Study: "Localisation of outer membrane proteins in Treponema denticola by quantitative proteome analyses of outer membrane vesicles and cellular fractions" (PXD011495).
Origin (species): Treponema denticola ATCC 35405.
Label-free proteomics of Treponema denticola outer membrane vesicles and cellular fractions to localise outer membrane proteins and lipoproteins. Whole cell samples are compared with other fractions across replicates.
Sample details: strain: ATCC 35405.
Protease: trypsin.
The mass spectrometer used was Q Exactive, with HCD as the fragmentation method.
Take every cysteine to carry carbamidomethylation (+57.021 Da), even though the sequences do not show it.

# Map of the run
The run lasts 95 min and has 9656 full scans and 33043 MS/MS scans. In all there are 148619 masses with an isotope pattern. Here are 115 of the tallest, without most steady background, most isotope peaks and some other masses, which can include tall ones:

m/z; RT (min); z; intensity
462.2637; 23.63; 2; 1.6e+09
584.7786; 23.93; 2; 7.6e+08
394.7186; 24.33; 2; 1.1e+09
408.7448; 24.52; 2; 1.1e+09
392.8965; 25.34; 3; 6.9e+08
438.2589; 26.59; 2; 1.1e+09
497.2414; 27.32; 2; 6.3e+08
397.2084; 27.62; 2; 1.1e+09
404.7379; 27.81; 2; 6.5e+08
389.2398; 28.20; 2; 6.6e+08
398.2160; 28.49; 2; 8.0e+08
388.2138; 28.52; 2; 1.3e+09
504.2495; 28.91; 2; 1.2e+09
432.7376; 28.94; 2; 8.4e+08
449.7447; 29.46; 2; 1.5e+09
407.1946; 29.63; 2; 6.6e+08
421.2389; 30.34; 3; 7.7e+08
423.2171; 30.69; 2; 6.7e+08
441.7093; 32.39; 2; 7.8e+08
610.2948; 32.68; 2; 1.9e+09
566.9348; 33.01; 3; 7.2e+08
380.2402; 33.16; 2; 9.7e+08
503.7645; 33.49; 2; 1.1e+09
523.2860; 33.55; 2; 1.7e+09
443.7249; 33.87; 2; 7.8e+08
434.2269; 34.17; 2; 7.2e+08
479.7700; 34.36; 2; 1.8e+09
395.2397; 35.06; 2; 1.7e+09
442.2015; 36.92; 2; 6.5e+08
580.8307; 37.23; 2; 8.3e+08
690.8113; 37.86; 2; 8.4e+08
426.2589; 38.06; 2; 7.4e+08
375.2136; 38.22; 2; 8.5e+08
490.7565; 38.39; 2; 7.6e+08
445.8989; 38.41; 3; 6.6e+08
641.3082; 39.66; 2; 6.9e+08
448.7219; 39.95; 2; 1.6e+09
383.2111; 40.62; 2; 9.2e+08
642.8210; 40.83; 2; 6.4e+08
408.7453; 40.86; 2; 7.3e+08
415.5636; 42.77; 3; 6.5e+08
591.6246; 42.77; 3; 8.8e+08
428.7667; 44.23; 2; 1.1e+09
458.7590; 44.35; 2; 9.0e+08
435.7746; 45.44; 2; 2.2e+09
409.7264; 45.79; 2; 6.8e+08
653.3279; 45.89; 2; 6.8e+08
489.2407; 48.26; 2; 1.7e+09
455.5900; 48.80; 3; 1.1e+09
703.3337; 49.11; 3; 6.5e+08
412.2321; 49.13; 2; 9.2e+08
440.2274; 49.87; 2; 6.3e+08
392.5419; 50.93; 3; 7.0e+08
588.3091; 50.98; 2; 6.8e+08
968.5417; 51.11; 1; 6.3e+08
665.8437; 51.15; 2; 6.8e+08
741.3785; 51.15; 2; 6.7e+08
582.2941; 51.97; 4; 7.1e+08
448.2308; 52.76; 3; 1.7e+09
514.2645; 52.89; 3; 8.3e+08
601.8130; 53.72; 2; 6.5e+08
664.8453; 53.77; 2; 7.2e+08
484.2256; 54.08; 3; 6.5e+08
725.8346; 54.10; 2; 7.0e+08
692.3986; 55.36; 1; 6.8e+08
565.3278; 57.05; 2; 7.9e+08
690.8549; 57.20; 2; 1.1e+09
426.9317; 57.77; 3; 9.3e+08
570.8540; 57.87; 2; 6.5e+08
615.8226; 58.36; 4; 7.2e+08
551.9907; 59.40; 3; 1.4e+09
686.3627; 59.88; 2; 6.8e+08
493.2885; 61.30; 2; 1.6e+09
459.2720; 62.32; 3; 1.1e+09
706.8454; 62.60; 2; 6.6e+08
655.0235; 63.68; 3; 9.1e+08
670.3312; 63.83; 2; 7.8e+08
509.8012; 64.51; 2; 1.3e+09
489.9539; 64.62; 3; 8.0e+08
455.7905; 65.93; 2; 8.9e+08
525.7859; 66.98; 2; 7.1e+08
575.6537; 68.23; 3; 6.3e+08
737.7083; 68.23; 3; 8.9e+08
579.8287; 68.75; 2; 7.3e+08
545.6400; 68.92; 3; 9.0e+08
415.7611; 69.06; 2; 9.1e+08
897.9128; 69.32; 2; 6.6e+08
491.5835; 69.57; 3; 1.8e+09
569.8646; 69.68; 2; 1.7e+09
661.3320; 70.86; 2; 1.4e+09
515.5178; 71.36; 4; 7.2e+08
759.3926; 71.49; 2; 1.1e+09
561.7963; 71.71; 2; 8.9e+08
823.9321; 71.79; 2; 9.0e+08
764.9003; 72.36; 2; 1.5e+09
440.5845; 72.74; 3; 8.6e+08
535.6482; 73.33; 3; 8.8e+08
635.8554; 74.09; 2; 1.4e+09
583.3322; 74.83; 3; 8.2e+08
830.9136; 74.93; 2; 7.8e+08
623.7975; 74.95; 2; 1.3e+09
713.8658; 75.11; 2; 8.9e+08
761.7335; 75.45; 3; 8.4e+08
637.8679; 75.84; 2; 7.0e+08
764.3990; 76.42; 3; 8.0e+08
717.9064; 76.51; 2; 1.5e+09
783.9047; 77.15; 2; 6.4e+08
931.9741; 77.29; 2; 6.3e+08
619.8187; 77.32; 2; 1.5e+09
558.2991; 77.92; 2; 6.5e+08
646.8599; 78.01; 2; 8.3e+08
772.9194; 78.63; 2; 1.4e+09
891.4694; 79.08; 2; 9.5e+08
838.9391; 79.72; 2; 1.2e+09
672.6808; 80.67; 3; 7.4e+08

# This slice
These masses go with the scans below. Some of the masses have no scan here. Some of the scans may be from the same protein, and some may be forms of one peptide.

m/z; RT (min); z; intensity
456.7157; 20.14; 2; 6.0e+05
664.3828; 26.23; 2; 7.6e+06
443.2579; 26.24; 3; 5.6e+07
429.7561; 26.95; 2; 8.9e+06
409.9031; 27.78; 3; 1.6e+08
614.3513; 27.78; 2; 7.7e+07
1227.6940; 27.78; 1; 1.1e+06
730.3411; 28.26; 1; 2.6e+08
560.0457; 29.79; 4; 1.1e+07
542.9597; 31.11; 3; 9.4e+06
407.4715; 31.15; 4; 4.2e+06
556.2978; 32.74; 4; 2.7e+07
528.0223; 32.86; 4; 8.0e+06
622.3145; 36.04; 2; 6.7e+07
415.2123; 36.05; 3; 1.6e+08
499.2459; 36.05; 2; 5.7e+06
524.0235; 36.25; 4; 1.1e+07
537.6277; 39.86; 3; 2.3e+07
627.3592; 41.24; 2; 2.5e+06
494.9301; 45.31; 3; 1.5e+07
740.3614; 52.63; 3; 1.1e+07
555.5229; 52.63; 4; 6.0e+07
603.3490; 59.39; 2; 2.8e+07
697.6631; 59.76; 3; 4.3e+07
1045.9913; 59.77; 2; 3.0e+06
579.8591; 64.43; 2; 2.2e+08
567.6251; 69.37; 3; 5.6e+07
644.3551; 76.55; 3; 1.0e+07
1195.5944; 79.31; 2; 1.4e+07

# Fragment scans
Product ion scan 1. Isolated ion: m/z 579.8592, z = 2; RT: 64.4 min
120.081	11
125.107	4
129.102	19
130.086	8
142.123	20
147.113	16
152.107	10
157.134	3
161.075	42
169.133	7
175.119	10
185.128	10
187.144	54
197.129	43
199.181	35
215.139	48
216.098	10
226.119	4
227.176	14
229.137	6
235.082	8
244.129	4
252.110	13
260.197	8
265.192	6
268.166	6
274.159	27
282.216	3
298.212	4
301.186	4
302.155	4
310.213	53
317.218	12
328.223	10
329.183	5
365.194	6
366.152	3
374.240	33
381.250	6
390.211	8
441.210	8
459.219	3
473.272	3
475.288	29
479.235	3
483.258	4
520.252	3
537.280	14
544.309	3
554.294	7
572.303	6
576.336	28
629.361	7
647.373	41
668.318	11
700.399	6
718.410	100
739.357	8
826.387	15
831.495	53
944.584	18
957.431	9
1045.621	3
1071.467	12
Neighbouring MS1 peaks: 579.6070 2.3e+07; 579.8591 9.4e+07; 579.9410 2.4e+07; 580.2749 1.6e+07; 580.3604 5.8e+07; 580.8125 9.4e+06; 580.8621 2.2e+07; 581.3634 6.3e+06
What each peak is: y1 (147.113), y2 (260.197), y3 (317.218), y4 (374.240), y5 (475.288), y6 (576.336), y7 (647.373), y8 (718.410), y9 (831.495), y10 (944.584), y11 (1045.621), b2 (215.139), b3 (328.223), y1-H2O (129.102), y1-NH3 (130.086), y7-H2O (629.361), y8-H2O (700.399), b2-H2O (197.129), b3-H2O (310.213), a2 (187.144), internal IA-CO (157.134), internal IA (185.128), internal II-CO (199.181), internal TGG (216.098), internal AAT-H2O (226.119), internal II (227.176), internal AAT (244.129), internal IIA (298.212), internal TGGL (329.183)
Peptide: LTIIAATTGGLK
Est. probability: 99%

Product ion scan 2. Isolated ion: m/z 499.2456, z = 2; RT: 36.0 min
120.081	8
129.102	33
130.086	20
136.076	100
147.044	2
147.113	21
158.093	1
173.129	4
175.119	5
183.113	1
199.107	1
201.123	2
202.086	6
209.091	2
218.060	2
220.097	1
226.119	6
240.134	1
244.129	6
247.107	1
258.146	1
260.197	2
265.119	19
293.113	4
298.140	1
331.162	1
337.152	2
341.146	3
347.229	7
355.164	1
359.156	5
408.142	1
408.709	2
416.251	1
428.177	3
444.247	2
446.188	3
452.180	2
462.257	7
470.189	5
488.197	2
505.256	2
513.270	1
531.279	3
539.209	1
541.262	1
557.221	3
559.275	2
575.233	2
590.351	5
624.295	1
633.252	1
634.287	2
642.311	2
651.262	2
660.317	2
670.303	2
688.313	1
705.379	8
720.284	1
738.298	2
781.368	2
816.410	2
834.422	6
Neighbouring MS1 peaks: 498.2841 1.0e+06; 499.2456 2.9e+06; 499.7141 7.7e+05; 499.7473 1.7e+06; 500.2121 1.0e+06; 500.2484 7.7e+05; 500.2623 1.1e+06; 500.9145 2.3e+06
What each peak is: y1 (147.113), y2 (260.197), y3 (347.229), y4 (462.257), y5 (590.351), y6 (705.379), y7 (834.422), b2 (293.113), b3 (408.142), b5 (651.262), b6 (738.298), y1-H2O (129.102), y1-NH3 (130.086), y4-H2O (444.247), y7-H2O (816.410), y7-H2O^2+ (408.709), b5-H2O (633.252), b6-H2O (720.284), a2 (265.119), internal SI-CO (173.129), internal SI-H2O (183.113), internal SI (201.123), internal DK (244.129), internal KDS (331.162), internal DKD (359.156), internal DKDS (446.188), internal EDKD (488.197), imm. Y (136.076)
Peptide: YEDKDSIK
Est. probability: 99%

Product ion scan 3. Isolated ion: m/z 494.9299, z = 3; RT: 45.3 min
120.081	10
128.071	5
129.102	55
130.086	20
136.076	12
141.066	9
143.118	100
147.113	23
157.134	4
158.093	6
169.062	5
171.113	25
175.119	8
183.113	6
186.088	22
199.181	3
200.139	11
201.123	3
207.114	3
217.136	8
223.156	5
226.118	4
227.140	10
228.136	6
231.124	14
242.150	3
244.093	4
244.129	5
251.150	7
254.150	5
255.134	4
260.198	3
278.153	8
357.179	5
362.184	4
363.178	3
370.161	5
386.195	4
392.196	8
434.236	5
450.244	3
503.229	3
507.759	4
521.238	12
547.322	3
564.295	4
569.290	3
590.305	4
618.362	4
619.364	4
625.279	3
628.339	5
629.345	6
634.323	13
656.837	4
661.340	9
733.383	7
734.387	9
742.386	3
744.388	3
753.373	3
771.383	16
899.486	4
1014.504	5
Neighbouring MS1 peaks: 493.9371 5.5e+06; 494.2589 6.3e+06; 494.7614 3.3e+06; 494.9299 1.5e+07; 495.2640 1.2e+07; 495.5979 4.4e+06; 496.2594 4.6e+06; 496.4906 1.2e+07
What each peak is: y1 (147.113), y2 (278.153), y3 (392.196), y4 (521.238), y5 (634.323), y6 (771.383), y6^2+ (386.195), y7^2+ (450.244), y8 (1014.504), y8^2+ (507.759), y9^2+ (564.295), y11^2+ (656.837), b2 (171.113), b3 (242.150), y1-H2O (129.102), y1-NH3 (130.086), y4-H2O (503.229), y6-H2O (753.373), a2 (143.118), internal AN-CO (158.093), internal AN (186.088), internal NL-CO (200.139), internal HI-CO (223.156), internal NL (228.136), internal EN (244.093), internal DK (244.129), internal HI (251.150), internal IEN (357.179)
Peptide: GLANLDKHIENMK
Est. probability: 99%

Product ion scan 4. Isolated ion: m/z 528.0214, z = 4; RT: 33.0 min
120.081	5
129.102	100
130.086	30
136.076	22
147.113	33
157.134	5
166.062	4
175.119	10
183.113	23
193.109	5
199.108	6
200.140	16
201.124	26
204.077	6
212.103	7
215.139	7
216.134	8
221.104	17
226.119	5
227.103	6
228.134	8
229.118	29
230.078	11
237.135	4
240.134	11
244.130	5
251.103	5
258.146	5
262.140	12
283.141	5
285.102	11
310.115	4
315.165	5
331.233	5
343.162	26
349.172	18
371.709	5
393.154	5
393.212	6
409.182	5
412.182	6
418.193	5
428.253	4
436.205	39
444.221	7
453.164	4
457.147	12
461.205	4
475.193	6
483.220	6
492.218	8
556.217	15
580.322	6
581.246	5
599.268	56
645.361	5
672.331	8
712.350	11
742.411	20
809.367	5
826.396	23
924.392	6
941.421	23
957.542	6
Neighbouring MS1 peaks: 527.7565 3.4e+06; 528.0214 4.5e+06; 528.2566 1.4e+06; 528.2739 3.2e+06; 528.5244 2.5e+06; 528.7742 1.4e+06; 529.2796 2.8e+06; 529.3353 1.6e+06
What each peak is: y1 (147.113), y3 (331.233), y6 (645.361), y7 (742.411), y7^2+ (371.709), y9 (957.542), b2 (285.102), b4 (457.147), b5 (556.217), y1-H2O (129.102), y1-NH3 (130.086), b2-CH4SO (221.104), b4-CH4SO (393.154), b5-CH4SO (492.218)
Peptide: M(+15.99)HGDVPEKEISKPNAEALK
Est. probability: 90%

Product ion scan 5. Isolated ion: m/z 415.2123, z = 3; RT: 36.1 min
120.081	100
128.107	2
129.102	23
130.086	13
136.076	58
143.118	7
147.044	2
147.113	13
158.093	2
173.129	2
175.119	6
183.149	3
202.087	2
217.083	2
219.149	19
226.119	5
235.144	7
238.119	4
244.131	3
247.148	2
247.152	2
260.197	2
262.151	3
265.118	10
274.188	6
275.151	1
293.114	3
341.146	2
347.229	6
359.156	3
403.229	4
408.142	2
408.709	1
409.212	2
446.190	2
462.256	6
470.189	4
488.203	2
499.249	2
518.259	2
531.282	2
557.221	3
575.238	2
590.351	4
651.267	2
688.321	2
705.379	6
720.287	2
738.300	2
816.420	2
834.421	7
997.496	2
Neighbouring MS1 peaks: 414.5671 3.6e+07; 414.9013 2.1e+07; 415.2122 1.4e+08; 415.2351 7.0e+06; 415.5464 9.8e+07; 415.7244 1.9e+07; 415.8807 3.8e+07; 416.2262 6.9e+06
Compared with scan 2, the neutral mass is about 246.14 Da heavier. The two peak together, so the shorter may have broken off the longer in the ion source. Shared peaks include scan 2's y1, y2, y3, y4, y5, y6 and y7.
What each peak is: y1 (147.113), y2 (260.197), y3 (347.229), y4 (462.256), y5 (590.351), y6 (705.379), y7 (834.421), y8^2+ (499.249), y1-H2O (129.102), y1-NH3 (130.086), y7-H2O^2+ (408.709), a2 (219.149), precursor-H2O^3+ (409.212), internal DK (244.131), internal YE-CO (265.118), internal YE (293.114), internal DKD (359.156), internal YED (408.142), internal DKDS (446.190), internal EDKD (488.203), imm. F (120.081), imm. Y (136.076)
Peptide: FVYEDKDSIK
Est. probability: 99%

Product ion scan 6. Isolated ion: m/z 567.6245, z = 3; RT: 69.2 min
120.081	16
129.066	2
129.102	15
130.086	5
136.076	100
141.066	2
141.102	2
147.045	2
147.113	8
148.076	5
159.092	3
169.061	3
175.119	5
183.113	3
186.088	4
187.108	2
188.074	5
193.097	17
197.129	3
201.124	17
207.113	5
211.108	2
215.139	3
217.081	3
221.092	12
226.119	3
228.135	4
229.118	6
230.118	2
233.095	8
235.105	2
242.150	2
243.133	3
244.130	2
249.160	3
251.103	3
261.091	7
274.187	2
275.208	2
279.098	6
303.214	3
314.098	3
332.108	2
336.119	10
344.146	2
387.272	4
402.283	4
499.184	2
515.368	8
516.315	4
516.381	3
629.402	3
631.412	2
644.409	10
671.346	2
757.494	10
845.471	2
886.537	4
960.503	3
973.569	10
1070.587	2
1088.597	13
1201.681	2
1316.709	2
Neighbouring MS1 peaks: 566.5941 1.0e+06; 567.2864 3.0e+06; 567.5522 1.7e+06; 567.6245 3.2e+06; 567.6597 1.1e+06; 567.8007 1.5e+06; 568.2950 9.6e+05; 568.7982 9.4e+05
What each peak is: y1 (147.113), y2 (303.214), y3 (402.283), y4 (515.368), y5 (644.409), y6 (757.494), y7 (886.537), y8 (973.569), y9 (1088.597), y10 (1201.681), y11 (1316.709), b2 (221.092), b4 (499.184), y1-H2O (129.102), y1-NH3 (130.086), y9-H2O (1070.587), a2 (193.097), internal DI-CO (201.124), internal EL-CO (215.139), internal SE (217.081), internal DI (229.118), internal EL (243.133), internal YD-CO (251.103), internal YD (279.098), internal DSE-H2O (314.098), internal DSE (332.108), internal GYD (336.119), internal DID (344.146), imm. Y (136.076)
Peptide: YGYDIDSELELVRK as its M+1 isotope
Est. probability: 99%

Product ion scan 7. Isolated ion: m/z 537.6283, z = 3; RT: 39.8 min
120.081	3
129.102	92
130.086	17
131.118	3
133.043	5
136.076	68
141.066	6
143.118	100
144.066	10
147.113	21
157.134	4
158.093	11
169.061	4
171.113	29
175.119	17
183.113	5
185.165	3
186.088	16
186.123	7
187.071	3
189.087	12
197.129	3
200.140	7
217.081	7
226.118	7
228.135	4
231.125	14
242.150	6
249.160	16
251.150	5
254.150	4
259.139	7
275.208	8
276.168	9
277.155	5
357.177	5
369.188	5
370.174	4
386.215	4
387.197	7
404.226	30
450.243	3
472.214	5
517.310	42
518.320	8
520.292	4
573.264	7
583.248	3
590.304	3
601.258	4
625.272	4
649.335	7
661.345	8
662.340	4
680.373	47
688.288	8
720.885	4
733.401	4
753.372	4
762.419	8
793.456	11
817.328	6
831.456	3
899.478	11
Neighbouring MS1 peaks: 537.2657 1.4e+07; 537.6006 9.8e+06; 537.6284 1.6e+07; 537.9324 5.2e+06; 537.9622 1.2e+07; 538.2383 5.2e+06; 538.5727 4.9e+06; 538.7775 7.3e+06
Against scan 3, the neutral mass is about 128.10 Da heavier. The peaks in common include that scan's b2, b3 and y1. Moved by the same mass, divided by the ion's charge: scan 3's y3 to 520.292 (y4 here), y4 to 649.335 (y5 here), y5 to 762.419 (y6 here), y6 to 899.478 (y7 here), y6^2+ to 450.243 (y7^2+ here).
What each peak is: y1 (147.113), y2 (275.208), y4 (520.292), y5 (649.335), y6 (762.419), y7 (899.478), y7^2+ (450.243), y12^2+ (720.885), b2 (171.113), b3 (242.150), y1-H2O (129.102), y1-NH3 (130.086), b8-H2O (831.456), a2 (143.118), internal IEN (357.177)
Peptide: GLANLDKHIENMKK
Est. probability: 99%

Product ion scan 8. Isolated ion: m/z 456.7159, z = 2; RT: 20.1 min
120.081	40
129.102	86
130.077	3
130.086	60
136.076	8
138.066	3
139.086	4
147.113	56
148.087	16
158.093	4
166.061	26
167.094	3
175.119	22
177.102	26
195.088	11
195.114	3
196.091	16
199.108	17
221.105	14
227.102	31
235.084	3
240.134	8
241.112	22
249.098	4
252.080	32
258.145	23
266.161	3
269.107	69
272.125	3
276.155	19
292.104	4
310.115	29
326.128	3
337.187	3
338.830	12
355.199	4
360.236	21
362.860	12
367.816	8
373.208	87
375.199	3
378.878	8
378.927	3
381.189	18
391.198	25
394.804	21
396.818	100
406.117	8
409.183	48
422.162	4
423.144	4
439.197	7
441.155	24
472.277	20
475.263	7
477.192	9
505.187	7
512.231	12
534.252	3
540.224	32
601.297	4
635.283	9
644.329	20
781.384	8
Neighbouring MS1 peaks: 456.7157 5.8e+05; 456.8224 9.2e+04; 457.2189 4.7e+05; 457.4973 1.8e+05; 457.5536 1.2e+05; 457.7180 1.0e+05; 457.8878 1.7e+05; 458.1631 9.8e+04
What each peak is: y1 (147.113), y2 (276.155), y3 (373.208), y4 (472.277), y6 (644.329), y7 (781.384), y7^2+ (391.198), b2 (269.107), b3 (326.128), b4 (441.155), b5 (540.224), y1-H2O (129.102), y1-NH3 (130.086), y2-H2O (258.145), y3-H2O (355.199), b4-H2O (423.144), a2 (241.112), a5 (512.231), internal GDV (272.125), internal HGD (310.115), internal HGDV (409.183)
Peptide: MHGDVPEK
Est. probability: 99%

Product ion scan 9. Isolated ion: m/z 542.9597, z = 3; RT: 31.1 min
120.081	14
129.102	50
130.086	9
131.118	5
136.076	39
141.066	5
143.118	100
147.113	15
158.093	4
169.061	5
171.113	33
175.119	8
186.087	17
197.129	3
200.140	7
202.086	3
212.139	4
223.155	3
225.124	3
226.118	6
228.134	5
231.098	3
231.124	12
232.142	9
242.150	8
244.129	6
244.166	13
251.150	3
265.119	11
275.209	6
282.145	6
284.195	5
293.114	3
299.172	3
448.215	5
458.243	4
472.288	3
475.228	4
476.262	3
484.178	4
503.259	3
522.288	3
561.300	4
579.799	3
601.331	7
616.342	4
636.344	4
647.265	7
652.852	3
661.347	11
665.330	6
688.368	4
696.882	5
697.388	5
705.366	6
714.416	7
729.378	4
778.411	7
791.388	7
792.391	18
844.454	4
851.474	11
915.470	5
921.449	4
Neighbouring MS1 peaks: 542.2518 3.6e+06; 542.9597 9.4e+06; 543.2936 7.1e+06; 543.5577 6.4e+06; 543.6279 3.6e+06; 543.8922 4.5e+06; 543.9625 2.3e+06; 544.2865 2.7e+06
Against scan 7, this peptide measures about 15.99 Da heavier. Recurring here: that scan's b2, b3, y1 and y2. Moved by the same mass, divided by the ion's charge: that scan's y5 to 665.330, y6 to 778.411, y7 to 915.470, y7^2+ to 458.243.
What each peak is: y1 (147.113), y2 (275.209), y5 (665.330), y6 (778.411), y7 (915.470), y7^2+ (458.243), y8^2+ (522.288), y9^2+ (579.799), y10^2+ (636.344), b2 (171.113), b3 (242.150), y1-H2O (129.102), y1-NH3 (130.086), y4-CH4SO (472.288), y5-CH4SO (601.331), y6-CH4SO (714.416), y7-CH4SO (851.474), a2 (143.118), internal LAN (299.172)
Peptide: GLANLDKHIENM(+15.99)KK
Est. probability: 99%

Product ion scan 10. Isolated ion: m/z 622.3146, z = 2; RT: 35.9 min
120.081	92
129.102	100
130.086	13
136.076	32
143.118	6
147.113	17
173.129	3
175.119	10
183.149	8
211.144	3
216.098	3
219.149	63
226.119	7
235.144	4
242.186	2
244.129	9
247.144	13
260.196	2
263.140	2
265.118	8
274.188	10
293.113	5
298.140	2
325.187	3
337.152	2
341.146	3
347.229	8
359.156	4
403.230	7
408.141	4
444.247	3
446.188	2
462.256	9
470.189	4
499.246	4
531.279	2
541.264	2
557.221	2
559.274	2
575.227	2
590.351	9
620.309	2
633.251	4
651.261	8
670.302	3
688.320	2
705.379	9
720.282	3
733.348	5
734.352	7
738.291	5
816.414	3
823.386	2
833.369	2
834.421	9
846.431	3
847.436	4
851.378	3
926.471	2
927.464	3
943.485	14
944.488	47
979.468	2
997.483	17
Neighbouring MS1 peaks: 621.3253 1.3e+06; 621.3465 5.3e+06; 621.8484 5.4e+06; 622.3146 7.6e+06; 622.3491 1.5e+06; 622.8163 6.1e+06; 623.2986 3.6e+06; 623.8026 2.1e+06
Same neutral mass as scan 5, in a different charge state and at about the same time. Shared peaks include that scan's y1, y2, y3, y4, y5, y6, y7 and y8^2+.
What each peak is: y1 (147.113), y2 (260.196), y3 (347.229), y4 (462.256), y5 (590.351), y6 (705.379), y7 (834.421), y8 (997.483), y8^2+ (499.246), b2 (247.144), y1-H2O (129.102), y1-NH3 (130.086), y2-H2O (242.186), y4-H2O (444.247), y7-H2O (816.414), y8-H2O (979.468), a2 (219.149), internal VY-CO (235.144), internal DK (244.129), internal VY (263.140), internal YE-CO (265.118), internal YE (293.113), internal DKD (359.156), internal YED (408.141), internal DKDS (446.188), imm. F (120.081), imm. Y (136.076)
Peptide: FVYEDKDSIK
Est. probability: 99%

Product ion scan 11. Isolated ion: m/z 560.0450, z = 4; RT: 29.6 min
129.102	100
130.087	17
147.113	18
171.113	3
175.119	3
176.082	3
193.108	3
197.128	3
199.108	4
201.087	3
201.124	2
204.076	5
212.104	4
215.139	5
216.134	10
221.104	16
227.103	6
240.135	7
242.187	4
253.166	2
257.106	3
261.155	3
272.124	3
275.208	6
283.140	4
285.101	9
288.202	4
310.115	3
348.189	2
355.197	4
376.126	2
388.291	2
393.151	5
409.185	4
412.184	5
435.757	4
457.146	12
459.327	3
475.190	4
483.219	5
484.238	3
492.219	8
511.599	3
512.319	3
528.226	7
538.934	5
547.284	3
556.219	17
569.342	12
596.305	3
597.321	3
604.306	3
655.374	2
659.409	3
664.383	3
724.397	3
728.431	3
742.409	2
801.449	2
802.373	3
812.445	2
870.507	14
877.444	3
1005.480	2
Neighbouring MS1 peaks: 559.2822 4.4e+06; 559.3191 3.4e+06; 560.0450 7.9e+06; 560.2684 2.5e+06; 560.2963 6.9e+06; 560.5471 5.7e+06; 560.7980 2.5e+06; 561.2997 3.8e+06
Compared with scan 4, the neutral mass is about 128.09 Da heavier. Recurring here: scan 4's b2, b4, b5 and y1. Moved by the same mass, divided by the ion's charge: scan 4's y3 to 459.327 (y4 here), y7 to 870.507 (y8 here), y7^2+ to 435.757 (y8^2+ here).
What each peak is: y1 (147.113), y2 (275.208), y3 (388.291), y4 (459.327), y6 (659.409), y8 (870.507), y8^2+ (435.757), y12^2+ (664.383), y13^2+ (728.431), b2 (285.101), b4 (457.146), b5 (556.219), y1-H2O (129.102), y1-NH3 (130.087), y12-H2O^2+ (655.374), b2-CH4SO (221.104), b4-CH4SO (393.151), b5-CH4SO (492.219), a2 (257.106), a5 (528.226), internal GDV (272.124), internal PNA (283.140), internal HGD (310.115), internal PEK (355.197), internal HGDV (409.185), internal PNAE (412.184), internal PNAEA (483.219), internal PEKE (484.238), internal PNAEAL (596.305), internal PEKEI (597.321)
Peptide: M(+15.99)HGDVPEKEISKPNAEALKK
Est. probability: 99%

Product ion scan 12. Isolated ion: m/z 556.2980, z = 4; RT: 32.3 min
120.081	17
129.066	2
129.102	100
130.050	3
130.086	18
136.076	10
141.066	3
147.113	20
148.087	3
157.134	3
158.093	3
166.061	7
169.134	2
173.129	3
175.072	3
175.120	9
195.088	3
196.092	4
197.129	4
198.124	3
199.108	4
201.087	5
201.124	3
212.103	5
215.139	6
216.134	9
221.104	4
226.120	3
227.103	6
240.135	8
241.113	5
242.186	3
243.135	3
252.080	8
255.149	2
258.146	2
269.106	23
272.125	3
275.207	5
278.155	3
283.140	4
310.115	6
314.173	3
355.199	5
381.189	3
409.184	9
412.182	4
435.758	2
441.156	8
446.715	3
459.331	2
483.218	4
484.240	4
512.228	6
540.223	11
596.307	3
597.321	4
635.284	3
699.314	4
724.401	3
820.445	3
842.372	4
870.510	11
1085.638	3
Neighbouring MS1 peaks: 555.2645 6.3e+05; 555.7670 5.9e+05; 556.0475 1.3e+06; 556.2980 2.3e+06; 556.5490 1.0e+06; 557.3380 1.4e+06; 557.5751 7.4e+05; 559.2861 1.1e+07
What each peak is: y1 (147.113), y2 (275.207), y4 (459.331), y8 (870.510), y8^2+ (435.758), y10 (1085.638), b2 (269.106), b4 (441.156), b5 (540.223), b9^2+ (512.228), y1-H2O (129.102), y1-NH3 (130.086), a2 (241.113), internal GDV (272.125), internal PNA (283.140), internal HGD (310.115), internal EAL (314.173), internal PEK (355.199), internal HGDV (409.184), internal PNAE (412.182), internal PNAEA (483.218), internal PEKE (484.240), internal PNAEAL (596.307), internal PEKEI (597.321)
Peptide: MHGDVPEKEISKPNAEALKK as its M+1 isotope
Est. probability: 90%

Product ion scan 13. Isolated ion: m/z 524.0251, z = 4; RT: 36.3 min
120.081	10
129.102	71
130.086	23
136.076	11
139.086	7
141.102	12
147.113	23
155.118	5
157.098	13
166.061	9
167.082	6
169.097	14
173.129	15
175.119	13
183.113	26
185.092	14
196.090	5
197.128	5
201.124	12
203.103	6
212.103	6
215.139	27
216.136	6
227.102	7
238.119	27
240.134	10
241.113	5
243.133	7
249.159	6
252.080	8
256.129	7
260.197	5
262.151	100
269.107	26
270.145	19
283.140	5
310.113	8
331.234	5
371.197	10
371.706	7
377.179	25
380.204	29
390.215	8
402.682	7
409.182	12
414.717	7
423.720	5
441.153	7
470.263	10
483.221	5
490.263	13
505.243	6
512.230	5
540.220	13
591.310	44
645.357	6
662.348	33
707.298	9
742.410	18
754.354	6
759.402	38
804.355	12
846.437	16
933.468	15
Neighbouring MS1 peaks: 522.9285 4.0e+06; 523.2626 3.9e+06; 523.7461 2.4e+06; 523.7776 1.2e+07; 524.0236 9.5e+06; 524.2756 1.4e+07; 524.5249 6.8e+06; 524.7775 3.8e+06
Relative to scan 4, this peptide measures about 15.99 Da lighter. Recurring here: that scan's y1, y3, y6, y7 and y7^2+. Moved by the same mass: scan 4's b4 to 441.153, b5 to 540.220.
What each peak is: y1 (147.113), y2 (260.197), y3 (331.234), y6 (645.357), y7 (742.410), y7^2+ (371.706), b2 (269.107), b4 (441.153), b5 (540.220), b9^2+ (512.230), y1-H2O (129.102), y1-NH3 (130.086), y9-H2O^2+ (470.263), a2 (241.113)
Peptide: MHGDVPEKEISKPNAEALK
Est. probability: 99%

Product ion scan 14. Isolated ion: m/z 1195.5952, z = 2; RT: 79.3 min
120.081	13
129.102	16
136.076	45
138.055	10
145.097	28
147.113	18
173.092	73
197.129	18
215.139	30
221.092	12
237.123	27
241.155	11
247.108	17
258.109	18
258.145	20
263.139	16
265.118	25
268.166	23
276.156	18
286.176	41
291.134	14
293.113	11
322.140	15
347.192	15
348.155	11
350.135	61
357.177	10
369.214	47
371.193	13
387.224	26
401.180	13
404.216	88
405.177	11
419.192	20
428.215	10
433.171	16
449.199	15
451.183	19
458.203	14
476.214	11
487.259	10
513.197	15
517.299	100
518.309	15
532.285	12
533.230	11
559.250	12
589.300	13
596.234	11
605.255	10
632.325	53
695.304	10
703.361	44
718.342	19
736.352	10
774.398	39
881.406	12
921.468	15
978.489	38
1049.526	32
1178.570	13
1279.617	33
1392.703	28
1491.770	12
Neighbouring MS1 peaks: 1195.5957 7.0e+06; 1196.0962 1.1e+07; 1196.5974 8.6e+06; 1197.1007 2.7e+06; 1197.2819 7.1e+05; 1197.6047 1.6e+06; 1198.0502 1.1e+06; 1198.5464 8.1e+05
What each peak is: y1 (147.113), y2 (276.156), y3 (347.192), y4 (404.216), y5 (517.299), y6 (632.325), y7 (703.361), y8 (774.398), y9 (921.468), y10 (978.489), y11 (1049.526), y12 (1178.570), y13 (1279.617), y14 (1392.703), y15 (1491.770), b2 (173.092), b3 (286.176), b4 (387.224), b7 (736.352), y1-H2O (129.102), y2-H2O (258.145), b3-H2O (268.166), b4-H2O (369.214), b6-H2O (589.300), b7-H2O (718.342), b8-H2O (881.406), a2 (145.097), internal LT-H2O (197.129), internal LT (215.139), internal YG (221.092), internal TY-CO (237.123), internal TY-H2O (247.108), internal EAG (258.109), internal YV (263.139), internal TY (265.118), internal EY (293.113), internal TYG (322.140), internal YGE (350.135), internal ADLG (357.177), internal AADL (371.193), internal EAGF (405.177), internal TYGE (451.183), internal YGEY (513.197), imm. F (120.081), imm. Y (136.076)
Peptide: TALTYGEYVITEAGFAADLGAEK
Est. probability: 99%

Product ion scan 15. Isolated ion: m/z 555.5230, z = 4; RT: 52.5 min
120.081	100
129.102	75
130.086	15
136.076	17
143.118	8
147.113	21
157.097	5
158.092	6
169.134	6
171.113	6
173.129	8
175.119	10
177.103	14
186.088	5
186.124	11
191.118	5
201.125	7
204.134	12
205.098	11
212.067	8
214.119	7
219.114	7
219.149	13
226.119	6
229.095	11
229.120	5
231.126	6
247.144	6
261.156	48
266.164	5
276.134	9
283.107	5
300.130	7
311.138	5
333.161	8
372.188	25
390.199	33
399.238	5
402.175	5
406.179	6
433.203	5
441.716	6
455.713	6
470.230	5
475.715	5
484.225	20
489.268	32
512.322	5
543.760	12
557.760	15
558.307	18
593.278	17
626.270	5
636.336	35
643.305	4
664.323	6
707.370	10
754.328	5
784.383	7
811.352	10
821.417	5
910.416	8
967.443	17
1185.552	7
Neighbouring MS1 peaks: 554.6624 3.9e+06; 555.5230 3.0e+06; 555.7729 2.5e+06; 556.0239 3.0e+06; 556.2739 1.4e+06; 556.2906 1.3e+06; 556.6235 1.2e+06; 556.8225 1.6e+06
What each peak is: y1 (147.113), y2 (204.134), y3 (261.156), y4 (390.199), y5 (489.268), y6 (636.336), y7 (707.370), y8 (821.417), b2 (266.164), b5 (626.270), b6 (754.328), b7 (811.352), b7^2+ (406.179), b8 (910.416), b8^2+ (455.713), b9 (967.443), b9^2+ (484.225), b10^2+ (557.760), b11 (1185.552), b11^2+ (593.278), y1-H2O (129.102), y1-NH3 (130.086), y2-H2O (186.124), y4-H2O (372.188), b9-NH3^2+ (475.715), internal AV-CO (143.118), internal GV (157.097), internal QG-CO (158.092), internal AV (171.113), internal GF-CO (177.103), internal QG (186.088), internal FA-CO (191.118), internal VE-CO (201.125), internal GF (205.098), internal VN (214.119), internal FA (219.114), internal FV-CO (219.149), internal NN (229.095), internal VE (229.120), internal FV (247.144), internal GFA (276.134), internal NNA (300.130), imm. F (120.081)
Peptide: KHCEAQGVGFAVNNAFVEGGK
Est. probability: 99%

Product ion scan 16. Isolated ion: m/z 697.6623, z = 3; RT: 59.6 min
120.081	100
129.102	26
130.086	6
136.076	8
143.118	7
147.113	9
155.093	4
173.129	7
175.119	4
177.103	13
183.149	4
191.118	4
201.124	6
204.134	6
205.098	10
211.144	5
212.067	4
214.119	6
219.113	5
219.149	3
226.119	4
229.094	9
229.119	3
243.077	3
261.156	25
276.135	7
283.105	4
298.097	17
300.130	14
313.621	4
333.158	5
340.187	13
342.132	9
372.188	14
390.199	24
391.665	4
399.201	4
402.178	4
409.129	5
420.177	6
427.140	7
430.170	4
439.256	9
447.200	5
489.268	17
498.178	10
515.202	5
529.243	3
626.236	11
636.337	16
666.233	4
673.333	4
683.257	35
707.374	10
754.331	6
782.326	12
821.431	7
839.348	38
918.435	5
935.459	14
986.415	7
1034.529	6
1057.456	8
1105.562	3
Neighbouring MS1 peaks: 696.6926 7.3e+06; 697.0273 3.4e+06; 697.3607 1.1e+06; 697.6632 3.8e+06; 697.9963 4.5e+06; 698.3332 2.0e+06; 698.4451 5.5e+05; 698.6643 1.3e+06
Relative to scan 15, the neutral mass is about 128.10 Da lighter. The peaks in common include that scan's y1, y2, y3, y4, y5, y6 and y7. Moved by the same mass, divided by the ion's charge: that scan's b5 to 498.178 (b4 here), b6 to 626.236 (b5 here), b7 to 683.257 (b6 here), b7^2+ to 342.132 (b6^2+ here), b8 to 782.326 (b7 here).
What each peak is: y1 (147.113), y2 (204.134), y3 (261.156), y4 (390.199), y5 (489.268), y6 (636.337), y7 (707.374), y9 (935.459), y10 (1034.529), y11 (1105.562), b2 (298.097), b3 (427.140), b4 (498.178), b5 (626.236), b5^2+ (313.621), b6 (683.257), b6^2+ (342.132), b7 (782.326), b7^2+ (391.665), b8 (839.348), b8^2+ (420.177), b9 (986.415), b10 (1057.456), y1-H2O (129.102), y1-NH3 (130.086), y4-H2O (372.188), y9-NH3 (918.435), b3-H2O (409.129), b6-NH3 (666.233), a7 (754.331), internal GF-CO (177.103), internal FA-CO (191.118), internal VE-CO (201.124), internal GF (205.098), internal VN (214.119), internal FA (219.113), internal NN (229.094), internal VE (229.119), internal GFA (276.135), internal NNA (300.130), internal NAF (333.158), internal AVNN (399.201), internal NNAF (447.200), imm. F (120.081)
Peptide: HCEAQGVGFAVNNAFVEGGK
Est. probability: 99%

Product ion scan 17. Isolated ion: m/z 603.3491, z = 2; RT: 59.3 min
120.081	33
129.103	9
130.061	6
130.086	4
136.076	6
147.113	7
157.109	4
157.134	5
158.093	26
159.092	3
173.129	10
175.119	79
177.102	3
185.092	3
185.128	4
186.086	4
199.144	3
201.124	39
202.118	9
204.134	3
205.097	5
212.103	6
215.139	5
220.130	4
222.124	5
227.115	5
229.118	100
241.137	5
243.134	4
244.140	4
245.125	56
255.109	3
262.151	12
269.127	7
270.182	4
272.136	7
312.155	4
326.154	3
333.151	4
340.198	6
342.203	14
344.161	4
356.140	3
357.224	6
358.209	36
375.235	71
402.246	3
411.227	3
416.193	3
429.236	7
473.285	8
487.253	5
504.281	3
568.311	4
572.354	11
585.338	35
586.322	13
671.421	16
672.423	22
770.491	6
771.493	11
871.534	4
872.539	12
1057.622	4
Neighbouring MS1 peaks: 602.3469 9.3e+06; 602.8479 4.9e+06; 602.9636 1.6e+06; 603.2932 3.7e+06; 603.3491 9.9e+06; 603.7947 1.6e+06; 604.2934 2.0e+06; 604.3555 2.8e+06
What each peak is: y1 (175.119), y3 (402.246), y4 (473.285), y5 (572.354), y6 (671.421), y7 (770.491), y8 (871.534), b2 (205.097), y1-H2O (157.109), y1-NH3 (158.093), y2-NH3 (272.136), b4-H2O (416.193), a2 (177.102), internal VVA (270.182), imm. F (120.081), y6 13C (672.423), y7 13C (771.493), y8 13C (872.539)
Peptide: FGQTVVVALNR as its M+2 isotope
Est. probability: 99%

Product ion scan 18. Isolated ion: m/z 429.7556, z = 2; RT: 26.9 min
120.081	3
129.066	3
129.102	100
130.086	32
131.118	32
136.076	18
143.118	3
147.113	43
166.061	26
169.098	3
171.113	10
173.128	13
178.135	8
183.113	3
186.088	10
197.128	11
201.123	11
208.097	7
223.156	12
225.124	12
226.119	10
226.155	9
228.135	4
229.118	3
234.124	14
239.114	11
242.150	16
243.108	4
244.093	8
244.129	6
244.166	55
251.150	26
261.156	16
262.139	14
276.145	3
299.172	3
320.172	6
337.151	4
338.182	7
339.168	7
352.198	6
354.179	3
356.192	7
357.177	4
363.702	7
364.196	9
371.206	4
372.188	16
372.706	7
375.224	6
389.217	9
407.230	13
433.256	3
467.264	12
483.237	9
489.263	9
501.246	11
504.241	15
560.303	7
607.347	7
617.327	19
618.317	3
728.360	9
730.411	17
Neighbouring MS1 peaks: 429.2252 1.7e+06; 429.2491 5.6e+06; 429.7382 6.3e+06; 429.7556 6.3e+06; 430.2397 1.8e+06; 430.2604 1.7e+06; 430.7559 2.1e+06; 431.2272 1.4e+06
What each peak is: y1 (147.113), y2 (262.139), y3 (375.224), y4 (489.263), y5 (560.303), y7 (730.411), y1-H2O (129.102), y1-NH3 (130.086), y2-H2O (244.129), b2-NH3 (169.098), b5-NH3 (467.264)
Peptide: KGLANLDK
Est. probability: 99%

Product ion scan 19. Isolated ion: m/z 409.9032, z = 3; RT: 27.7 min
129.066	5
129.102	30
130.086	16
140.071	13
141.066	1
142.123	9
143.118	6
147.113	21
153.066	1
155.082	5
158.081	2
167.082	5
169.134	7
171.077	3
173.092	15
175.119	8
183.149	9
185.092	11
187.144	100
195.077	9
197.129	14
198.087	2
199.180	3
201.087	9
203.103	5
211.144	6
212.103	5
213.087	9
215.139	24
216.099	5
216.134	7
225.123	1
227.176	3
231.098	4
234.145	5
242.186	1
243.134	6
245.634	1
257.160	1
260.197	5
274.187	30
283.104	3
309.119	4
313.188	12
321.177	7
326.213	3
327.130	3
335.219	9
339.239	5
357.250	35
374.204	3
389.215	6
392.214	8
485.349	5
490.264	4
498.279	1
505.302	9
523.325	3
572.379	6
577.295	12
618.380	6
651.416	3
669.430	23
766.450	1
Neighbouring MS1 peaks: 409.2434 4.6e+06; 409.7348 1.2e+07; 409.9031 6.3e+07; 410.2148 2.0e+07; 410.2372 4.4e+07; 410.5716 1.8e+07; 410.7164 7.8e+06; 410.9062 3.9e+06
What each peak is: y1 (147.113), y2 (260.197), y3 (357.250), y4 (485.349), y5 (572.379), y6 (669.430), y6^2+ (335.219), b2 (215.139), y1-H2O (129.102), y1-NH3 (130.086), y2-H2O (242.186), y3-H2O (339.239), y6-H2O (651.416), y6-H2O^2+ (326.213), y7-NH3 (766.450), y9-H2O^2+ (498.279), b2-H2O (197.129), a2 (187.144), internal PS-H2O (167.082), internal PL-CO (183.149), internal PS (185.092), internal TN-H2O (198.087), internal ET-CO (203.103), internal PL (211.144), internal NP (212.103), internal ET-H2O (213.087), internal TN (216.099), internal SK (216.134), internal IE-H2O (225.123), internal ET (231.098), internal IE (243.134), internal PSK (313.188), internal PSKPL (523.325)
Peptide: TIETNPSKPLK
Est. probability: 99%

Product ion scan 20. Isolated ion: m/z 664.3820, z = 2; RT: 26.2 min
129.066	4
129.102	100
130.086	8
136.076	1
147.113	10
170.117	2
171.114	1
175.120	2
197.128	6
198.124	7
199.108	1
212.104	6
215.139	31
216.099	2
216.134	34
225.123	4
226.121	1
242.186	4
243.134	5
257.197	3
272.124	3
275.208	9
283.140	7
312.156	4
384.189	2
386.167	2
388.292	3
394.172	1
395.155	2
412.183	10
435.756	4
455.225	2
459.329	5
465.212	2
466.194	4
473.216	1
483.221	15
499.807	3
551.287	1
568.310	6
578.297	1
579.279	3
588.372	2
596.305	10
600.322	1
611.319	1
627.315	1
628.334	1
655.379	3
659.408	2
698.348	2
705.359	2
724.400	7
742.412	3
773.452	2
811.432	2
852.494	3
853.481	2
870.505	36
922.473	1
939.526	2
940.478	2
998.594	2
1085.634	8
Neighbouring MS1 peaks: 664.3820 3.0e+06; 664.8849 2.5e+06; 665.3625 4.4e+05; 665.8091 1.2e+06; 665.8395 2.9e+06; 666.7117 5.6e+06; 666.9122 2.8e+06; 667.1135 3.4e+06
Compared with scan 11, this peptide measures about 909.40 Da lighter. The peaks in common include scan 11's y1, y2, y3, y4, y6, y8 and y8^2+.
What each peak is: y1 (147.113), y2 (275.208), y3 (388.292), y4 (459.329), y5 (588.372), y6 (659.408), y7 (773.452), y8 (870.505), y8^2+ (435.756), y9 (998.594), y9^2+ (499.807), y10 (1085.634), b2 (243.134), b9 (940.478), y1-H2O (129.102), y1-NH3 (130.086), y2-H2O (257.197), y8-H2O (852.494), y8-NH3 (853.481), b2-H2O (225.123), b3-H2O (312.156), a2 (215.139), precursor-H2O^2+ (655.379), internal AEA (272.124), internal PNA (283.140), internal NAEA (386.167), internal PNAE (412.183), internal PNAEA (483.221), internal PNAEAL (596.305)
Peptide: EISKPNAEALKK
Est. probability: 99%

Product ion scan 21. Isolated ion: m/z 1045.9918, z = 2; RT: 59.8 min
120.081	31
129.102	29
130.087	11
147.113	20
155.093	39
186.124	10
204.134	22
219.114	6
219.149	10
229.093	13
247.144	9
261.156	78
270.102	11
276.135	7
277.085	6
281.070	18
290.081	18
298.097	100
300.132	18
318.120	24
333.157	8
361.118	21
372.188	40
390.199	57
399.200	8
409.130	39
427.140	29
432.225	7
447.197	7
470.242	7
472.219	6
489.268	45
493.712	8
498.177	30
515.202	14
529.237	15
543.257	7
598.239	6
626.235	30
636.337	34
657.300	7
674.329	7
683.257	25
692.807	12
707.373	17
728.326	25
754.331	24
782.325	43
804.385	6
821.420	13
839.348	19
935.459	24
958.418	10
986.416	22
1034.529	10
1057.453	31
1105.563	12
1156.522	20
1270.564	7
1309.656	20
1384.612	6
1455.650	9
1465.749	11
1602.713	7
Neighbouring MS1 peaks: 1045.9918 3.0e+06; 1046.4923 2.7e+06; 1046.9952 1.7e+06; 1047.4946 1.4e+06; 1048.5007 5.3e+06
The same neutral mass as scan 16, at another charge and at about the same time. The peaks in common include scan 16's y3, y4, y5, y6, y7, y9, y10 and y11.
What each peak is: y1 (147.113), y2 (204.134), y3 (261.156), y4 (390.199), y5 (489.268), y6 (636.337), y7 (707.373), y8 (821.420), y9 (935.459), y10 (1034.529), y11 (1105.563), y13 (1309.656), y15 (1465.749), b2 (298.097), b3 (427.140), b4 (498.177), b5 (626.235), b6 (683.257), b7 (782.325), b8 (839.348), b9 (986.416), b10 (1057.453), b11 (1156.522), b12 (1270.564), b13 (1384.612), b13^2+ (692.807), b14 (1455.650), b14^2+ (728.326), b15 (1602.713), y1-H2O (129.102), y1-NH3 (130.087), y2-H2O (186.124), y4-H2O (372.188), y8-NH3 (804.385), b3-H2O (409.130), a2 (270.102), a5 (598.239), a7 (754.331), a9 (958.418), internal FA (219.114), internal FV-CO (219.149), internal NN (229.093), internal FV (247.144), internal GFA (276.135), internal CE (290.081), internal NNA (300.132), internal NAF (333.157), internal CEA (361.118), internal AVNN (399.200), internal FAVN (432.225), internal NNAF (447.197), imm. F (120.081)
Peptide: HCEAQGVGFAVNNAFVEGGK
Est. probability: 99%

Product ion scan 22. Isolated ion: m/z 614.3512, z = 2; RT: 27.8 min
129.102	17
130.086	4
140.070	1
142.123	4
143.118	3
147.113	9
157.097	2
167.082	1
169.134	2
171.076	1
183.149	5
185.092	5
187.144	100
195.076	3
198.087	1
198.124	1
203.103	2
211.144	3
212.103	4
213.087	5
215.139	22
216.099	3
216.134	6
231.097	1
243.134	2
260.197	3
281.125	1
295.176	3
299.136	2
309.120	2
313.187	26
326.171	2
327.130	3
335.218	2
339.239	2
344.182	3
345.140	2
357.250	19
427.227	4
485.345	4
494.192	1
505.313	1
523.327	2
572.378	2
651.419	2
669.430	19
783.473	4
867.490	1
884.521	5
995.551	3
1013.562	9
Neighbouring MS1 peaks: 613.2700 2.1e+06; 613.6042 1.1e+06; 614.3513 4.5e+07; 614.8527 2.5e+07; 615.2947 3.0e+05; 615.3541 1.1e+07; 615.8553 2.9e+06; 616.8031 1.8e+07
Same neutral mass as scan 19, in a different charge state and at about the same time. Shared peaks include that scan's b2, y1, y2, y3, y4, y5, y6 and y6^2+.
What each peak is: y1 (147.113), y2 (260.197), y3 (357.250), y4 (485.345), y5 (572.378), y6 (669.430), y6^2+ (335.218), y7 (783.473), y8 (884.521), y9 (1013.562), b2 (215.139), b3 (344.182), y1-H2O (129.102), y1-NH3 (130.086), y3-H2O (339.239), y6-H2O (651.419), y8-NH3 (867.490), y9-H2O (995.551), b3-H2O (326.171), b8-H2O^2+ (427.227), a2 (187.144), internal PS-CO (157.097), internal PS-H2O (167.082), internal PL-CO (183.149), internal PS (185.092), internal TN-H2O (198.087), internal SK-H2O (198.124), internal ET-CO (203.103), internal PL (211.144), internal NP (212.103), internal ET-H2O (213.087), internal TN (216.099), internal SK (216.134), internal ET (231.097), internal IE (243.134), internal NPS-H2O (281.125), internal PSK-H2O (295.176), internal NPS (299.136), internal PSK (313.187), internal ETN-H2O (327.130), internal ETN (345.140), internal PSKPL (523.327)
Peptide: TIETNPSKPLK
Est. probability: 99%

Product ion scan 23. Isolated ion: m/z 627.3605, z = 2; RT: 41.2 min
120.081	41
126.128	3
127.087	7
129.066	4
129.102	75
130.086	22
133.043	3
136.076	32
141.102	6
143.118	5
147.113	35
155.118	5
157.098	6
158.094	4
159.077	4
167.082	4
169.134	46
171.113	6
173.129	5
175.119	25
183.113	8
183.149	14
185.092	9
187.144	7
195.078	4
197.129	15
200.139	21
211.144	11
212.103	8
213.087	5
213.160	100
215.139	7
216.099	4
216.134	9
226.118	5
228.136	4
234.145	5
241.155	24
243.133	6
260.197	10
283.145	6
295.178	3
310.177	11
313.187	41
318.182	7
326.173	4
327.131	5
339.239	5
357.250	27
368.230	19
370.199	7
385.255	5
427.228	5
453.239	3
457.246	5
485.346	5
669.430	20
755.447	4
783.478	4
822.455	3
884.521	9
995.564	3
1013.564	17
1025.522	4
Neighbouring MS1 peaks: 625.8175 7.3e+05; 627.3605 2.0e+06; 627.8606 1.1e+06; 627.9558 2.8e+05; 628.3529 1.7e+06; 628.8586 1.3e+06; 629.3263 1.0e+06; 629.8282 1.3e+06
Against scan 22, the neutral mass is about 26.02 Da heavier. Shared peaks include that scan's y1, y2, y3, y4, y6, y7, y8 and y9. Shifted by that mass: that scan's b2 to 241.155, b3 to 370.199.
What each peak is: y1 (147.113), y2 (260.197), y3 (357.250), y4 (485.346), y6 (669.430), y7 (783.478), y8 (884.521), y9 (1013.564), b2 (241.155), b3 (370.199), y1-H2O (129.102), y1-NH3 (130.086), y3-H2O (339.239), b4-H2O (453.239), a2 (213.160), internal PSK-H2O (295.178), internal PSK (313.187), internal NPSK (427.228)
Peptide: (+26.02)-TIETNPSKPLK
Est. probability: 80%
Runners-up: anything else (20%)

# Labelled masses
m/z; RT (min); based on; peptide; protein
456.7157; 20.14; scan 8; MHGDVPEK; fhs
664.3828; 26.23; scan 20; EISKPNAEALKK; fhs
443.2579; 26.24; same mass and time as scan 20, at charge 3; EISKPNAEALKK; fhs
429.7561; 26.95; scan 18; KGLANLDK; fhs
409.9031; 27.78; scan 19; TIETNPSKPLK; fhs
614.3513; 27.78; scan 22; TIETNPSKPLK; fhs
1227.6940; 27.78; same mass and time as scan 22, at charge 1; TIETNPSKPLK; fhs
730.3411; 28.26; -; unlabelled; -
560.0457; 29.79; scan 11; M(+15.99)HGDVPEKEISKPNAEALKK; fhs
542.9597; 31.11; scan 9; GLANLDKHIENM(+15.99)KK; fhs
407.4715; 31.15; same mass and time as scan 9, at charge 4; GLANLDKHIENM(+15.99)KK; fhs
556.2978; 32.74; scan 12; MHGDVPEKEISKPNAEALKK as its M+1 isotope; fhs
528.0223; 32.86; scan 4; M(+15.99)HGDVPEKEISKPNAEALK; fhs
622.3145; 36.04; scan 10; FVYEDKDSIK; fhs
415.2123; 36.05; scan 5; FVYEDKDSIK; fhs
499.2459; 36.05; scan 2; YEDKDSIK; fhs
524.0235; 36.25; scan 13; MHGDVPEKEISKPNAEALK; fhs
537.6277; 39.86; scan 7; GLANLDKHIENMKK; fhs
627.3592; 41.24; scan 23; (+26.02)-TIETNPSKPLK (uncertain); fhs, if the peptide is right
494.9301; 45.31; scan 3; GLANLDKHIENMK; fhs
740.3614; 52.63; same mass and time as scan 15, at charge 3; KHCEAQGVGFAVNNAFVEGGK; fhs
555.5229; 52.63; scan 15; KHCEAQGVGFAVNNAFVEGGK; fhs
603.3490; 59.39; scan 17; FGQTVVVALNR as its M+2 isotope; fhs
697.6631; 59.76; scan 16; HCEAQGVGFAVNNAFVEGGK; fhs
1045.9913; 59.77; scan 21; HCEAQGVGFAVNNAFVEGGK; fhs
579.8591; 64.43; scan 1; LTIIAATTGGLK; fhs
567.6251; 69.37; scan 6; YGYDIDSELELVRK as its M+1 isotope; fhs
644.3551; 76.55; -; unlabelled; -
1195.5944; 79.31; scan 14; TALTYGEYVITEAGFAADLGAEK; fhs

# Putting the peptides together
- Scans 1, 2, 3, 4, 5, 6, 7, 8, 9, 10, 11, 12, 13, 14, 15, 16, 17, 18, 19, 20, 21 and 22: 16 peptides of Formate--tetrahydrofolate ligase (fhs, Q73RR6). These scans cover residues 285-307, 322-412 and 424-444 of its 554 residues. Scan 23 may belong here too.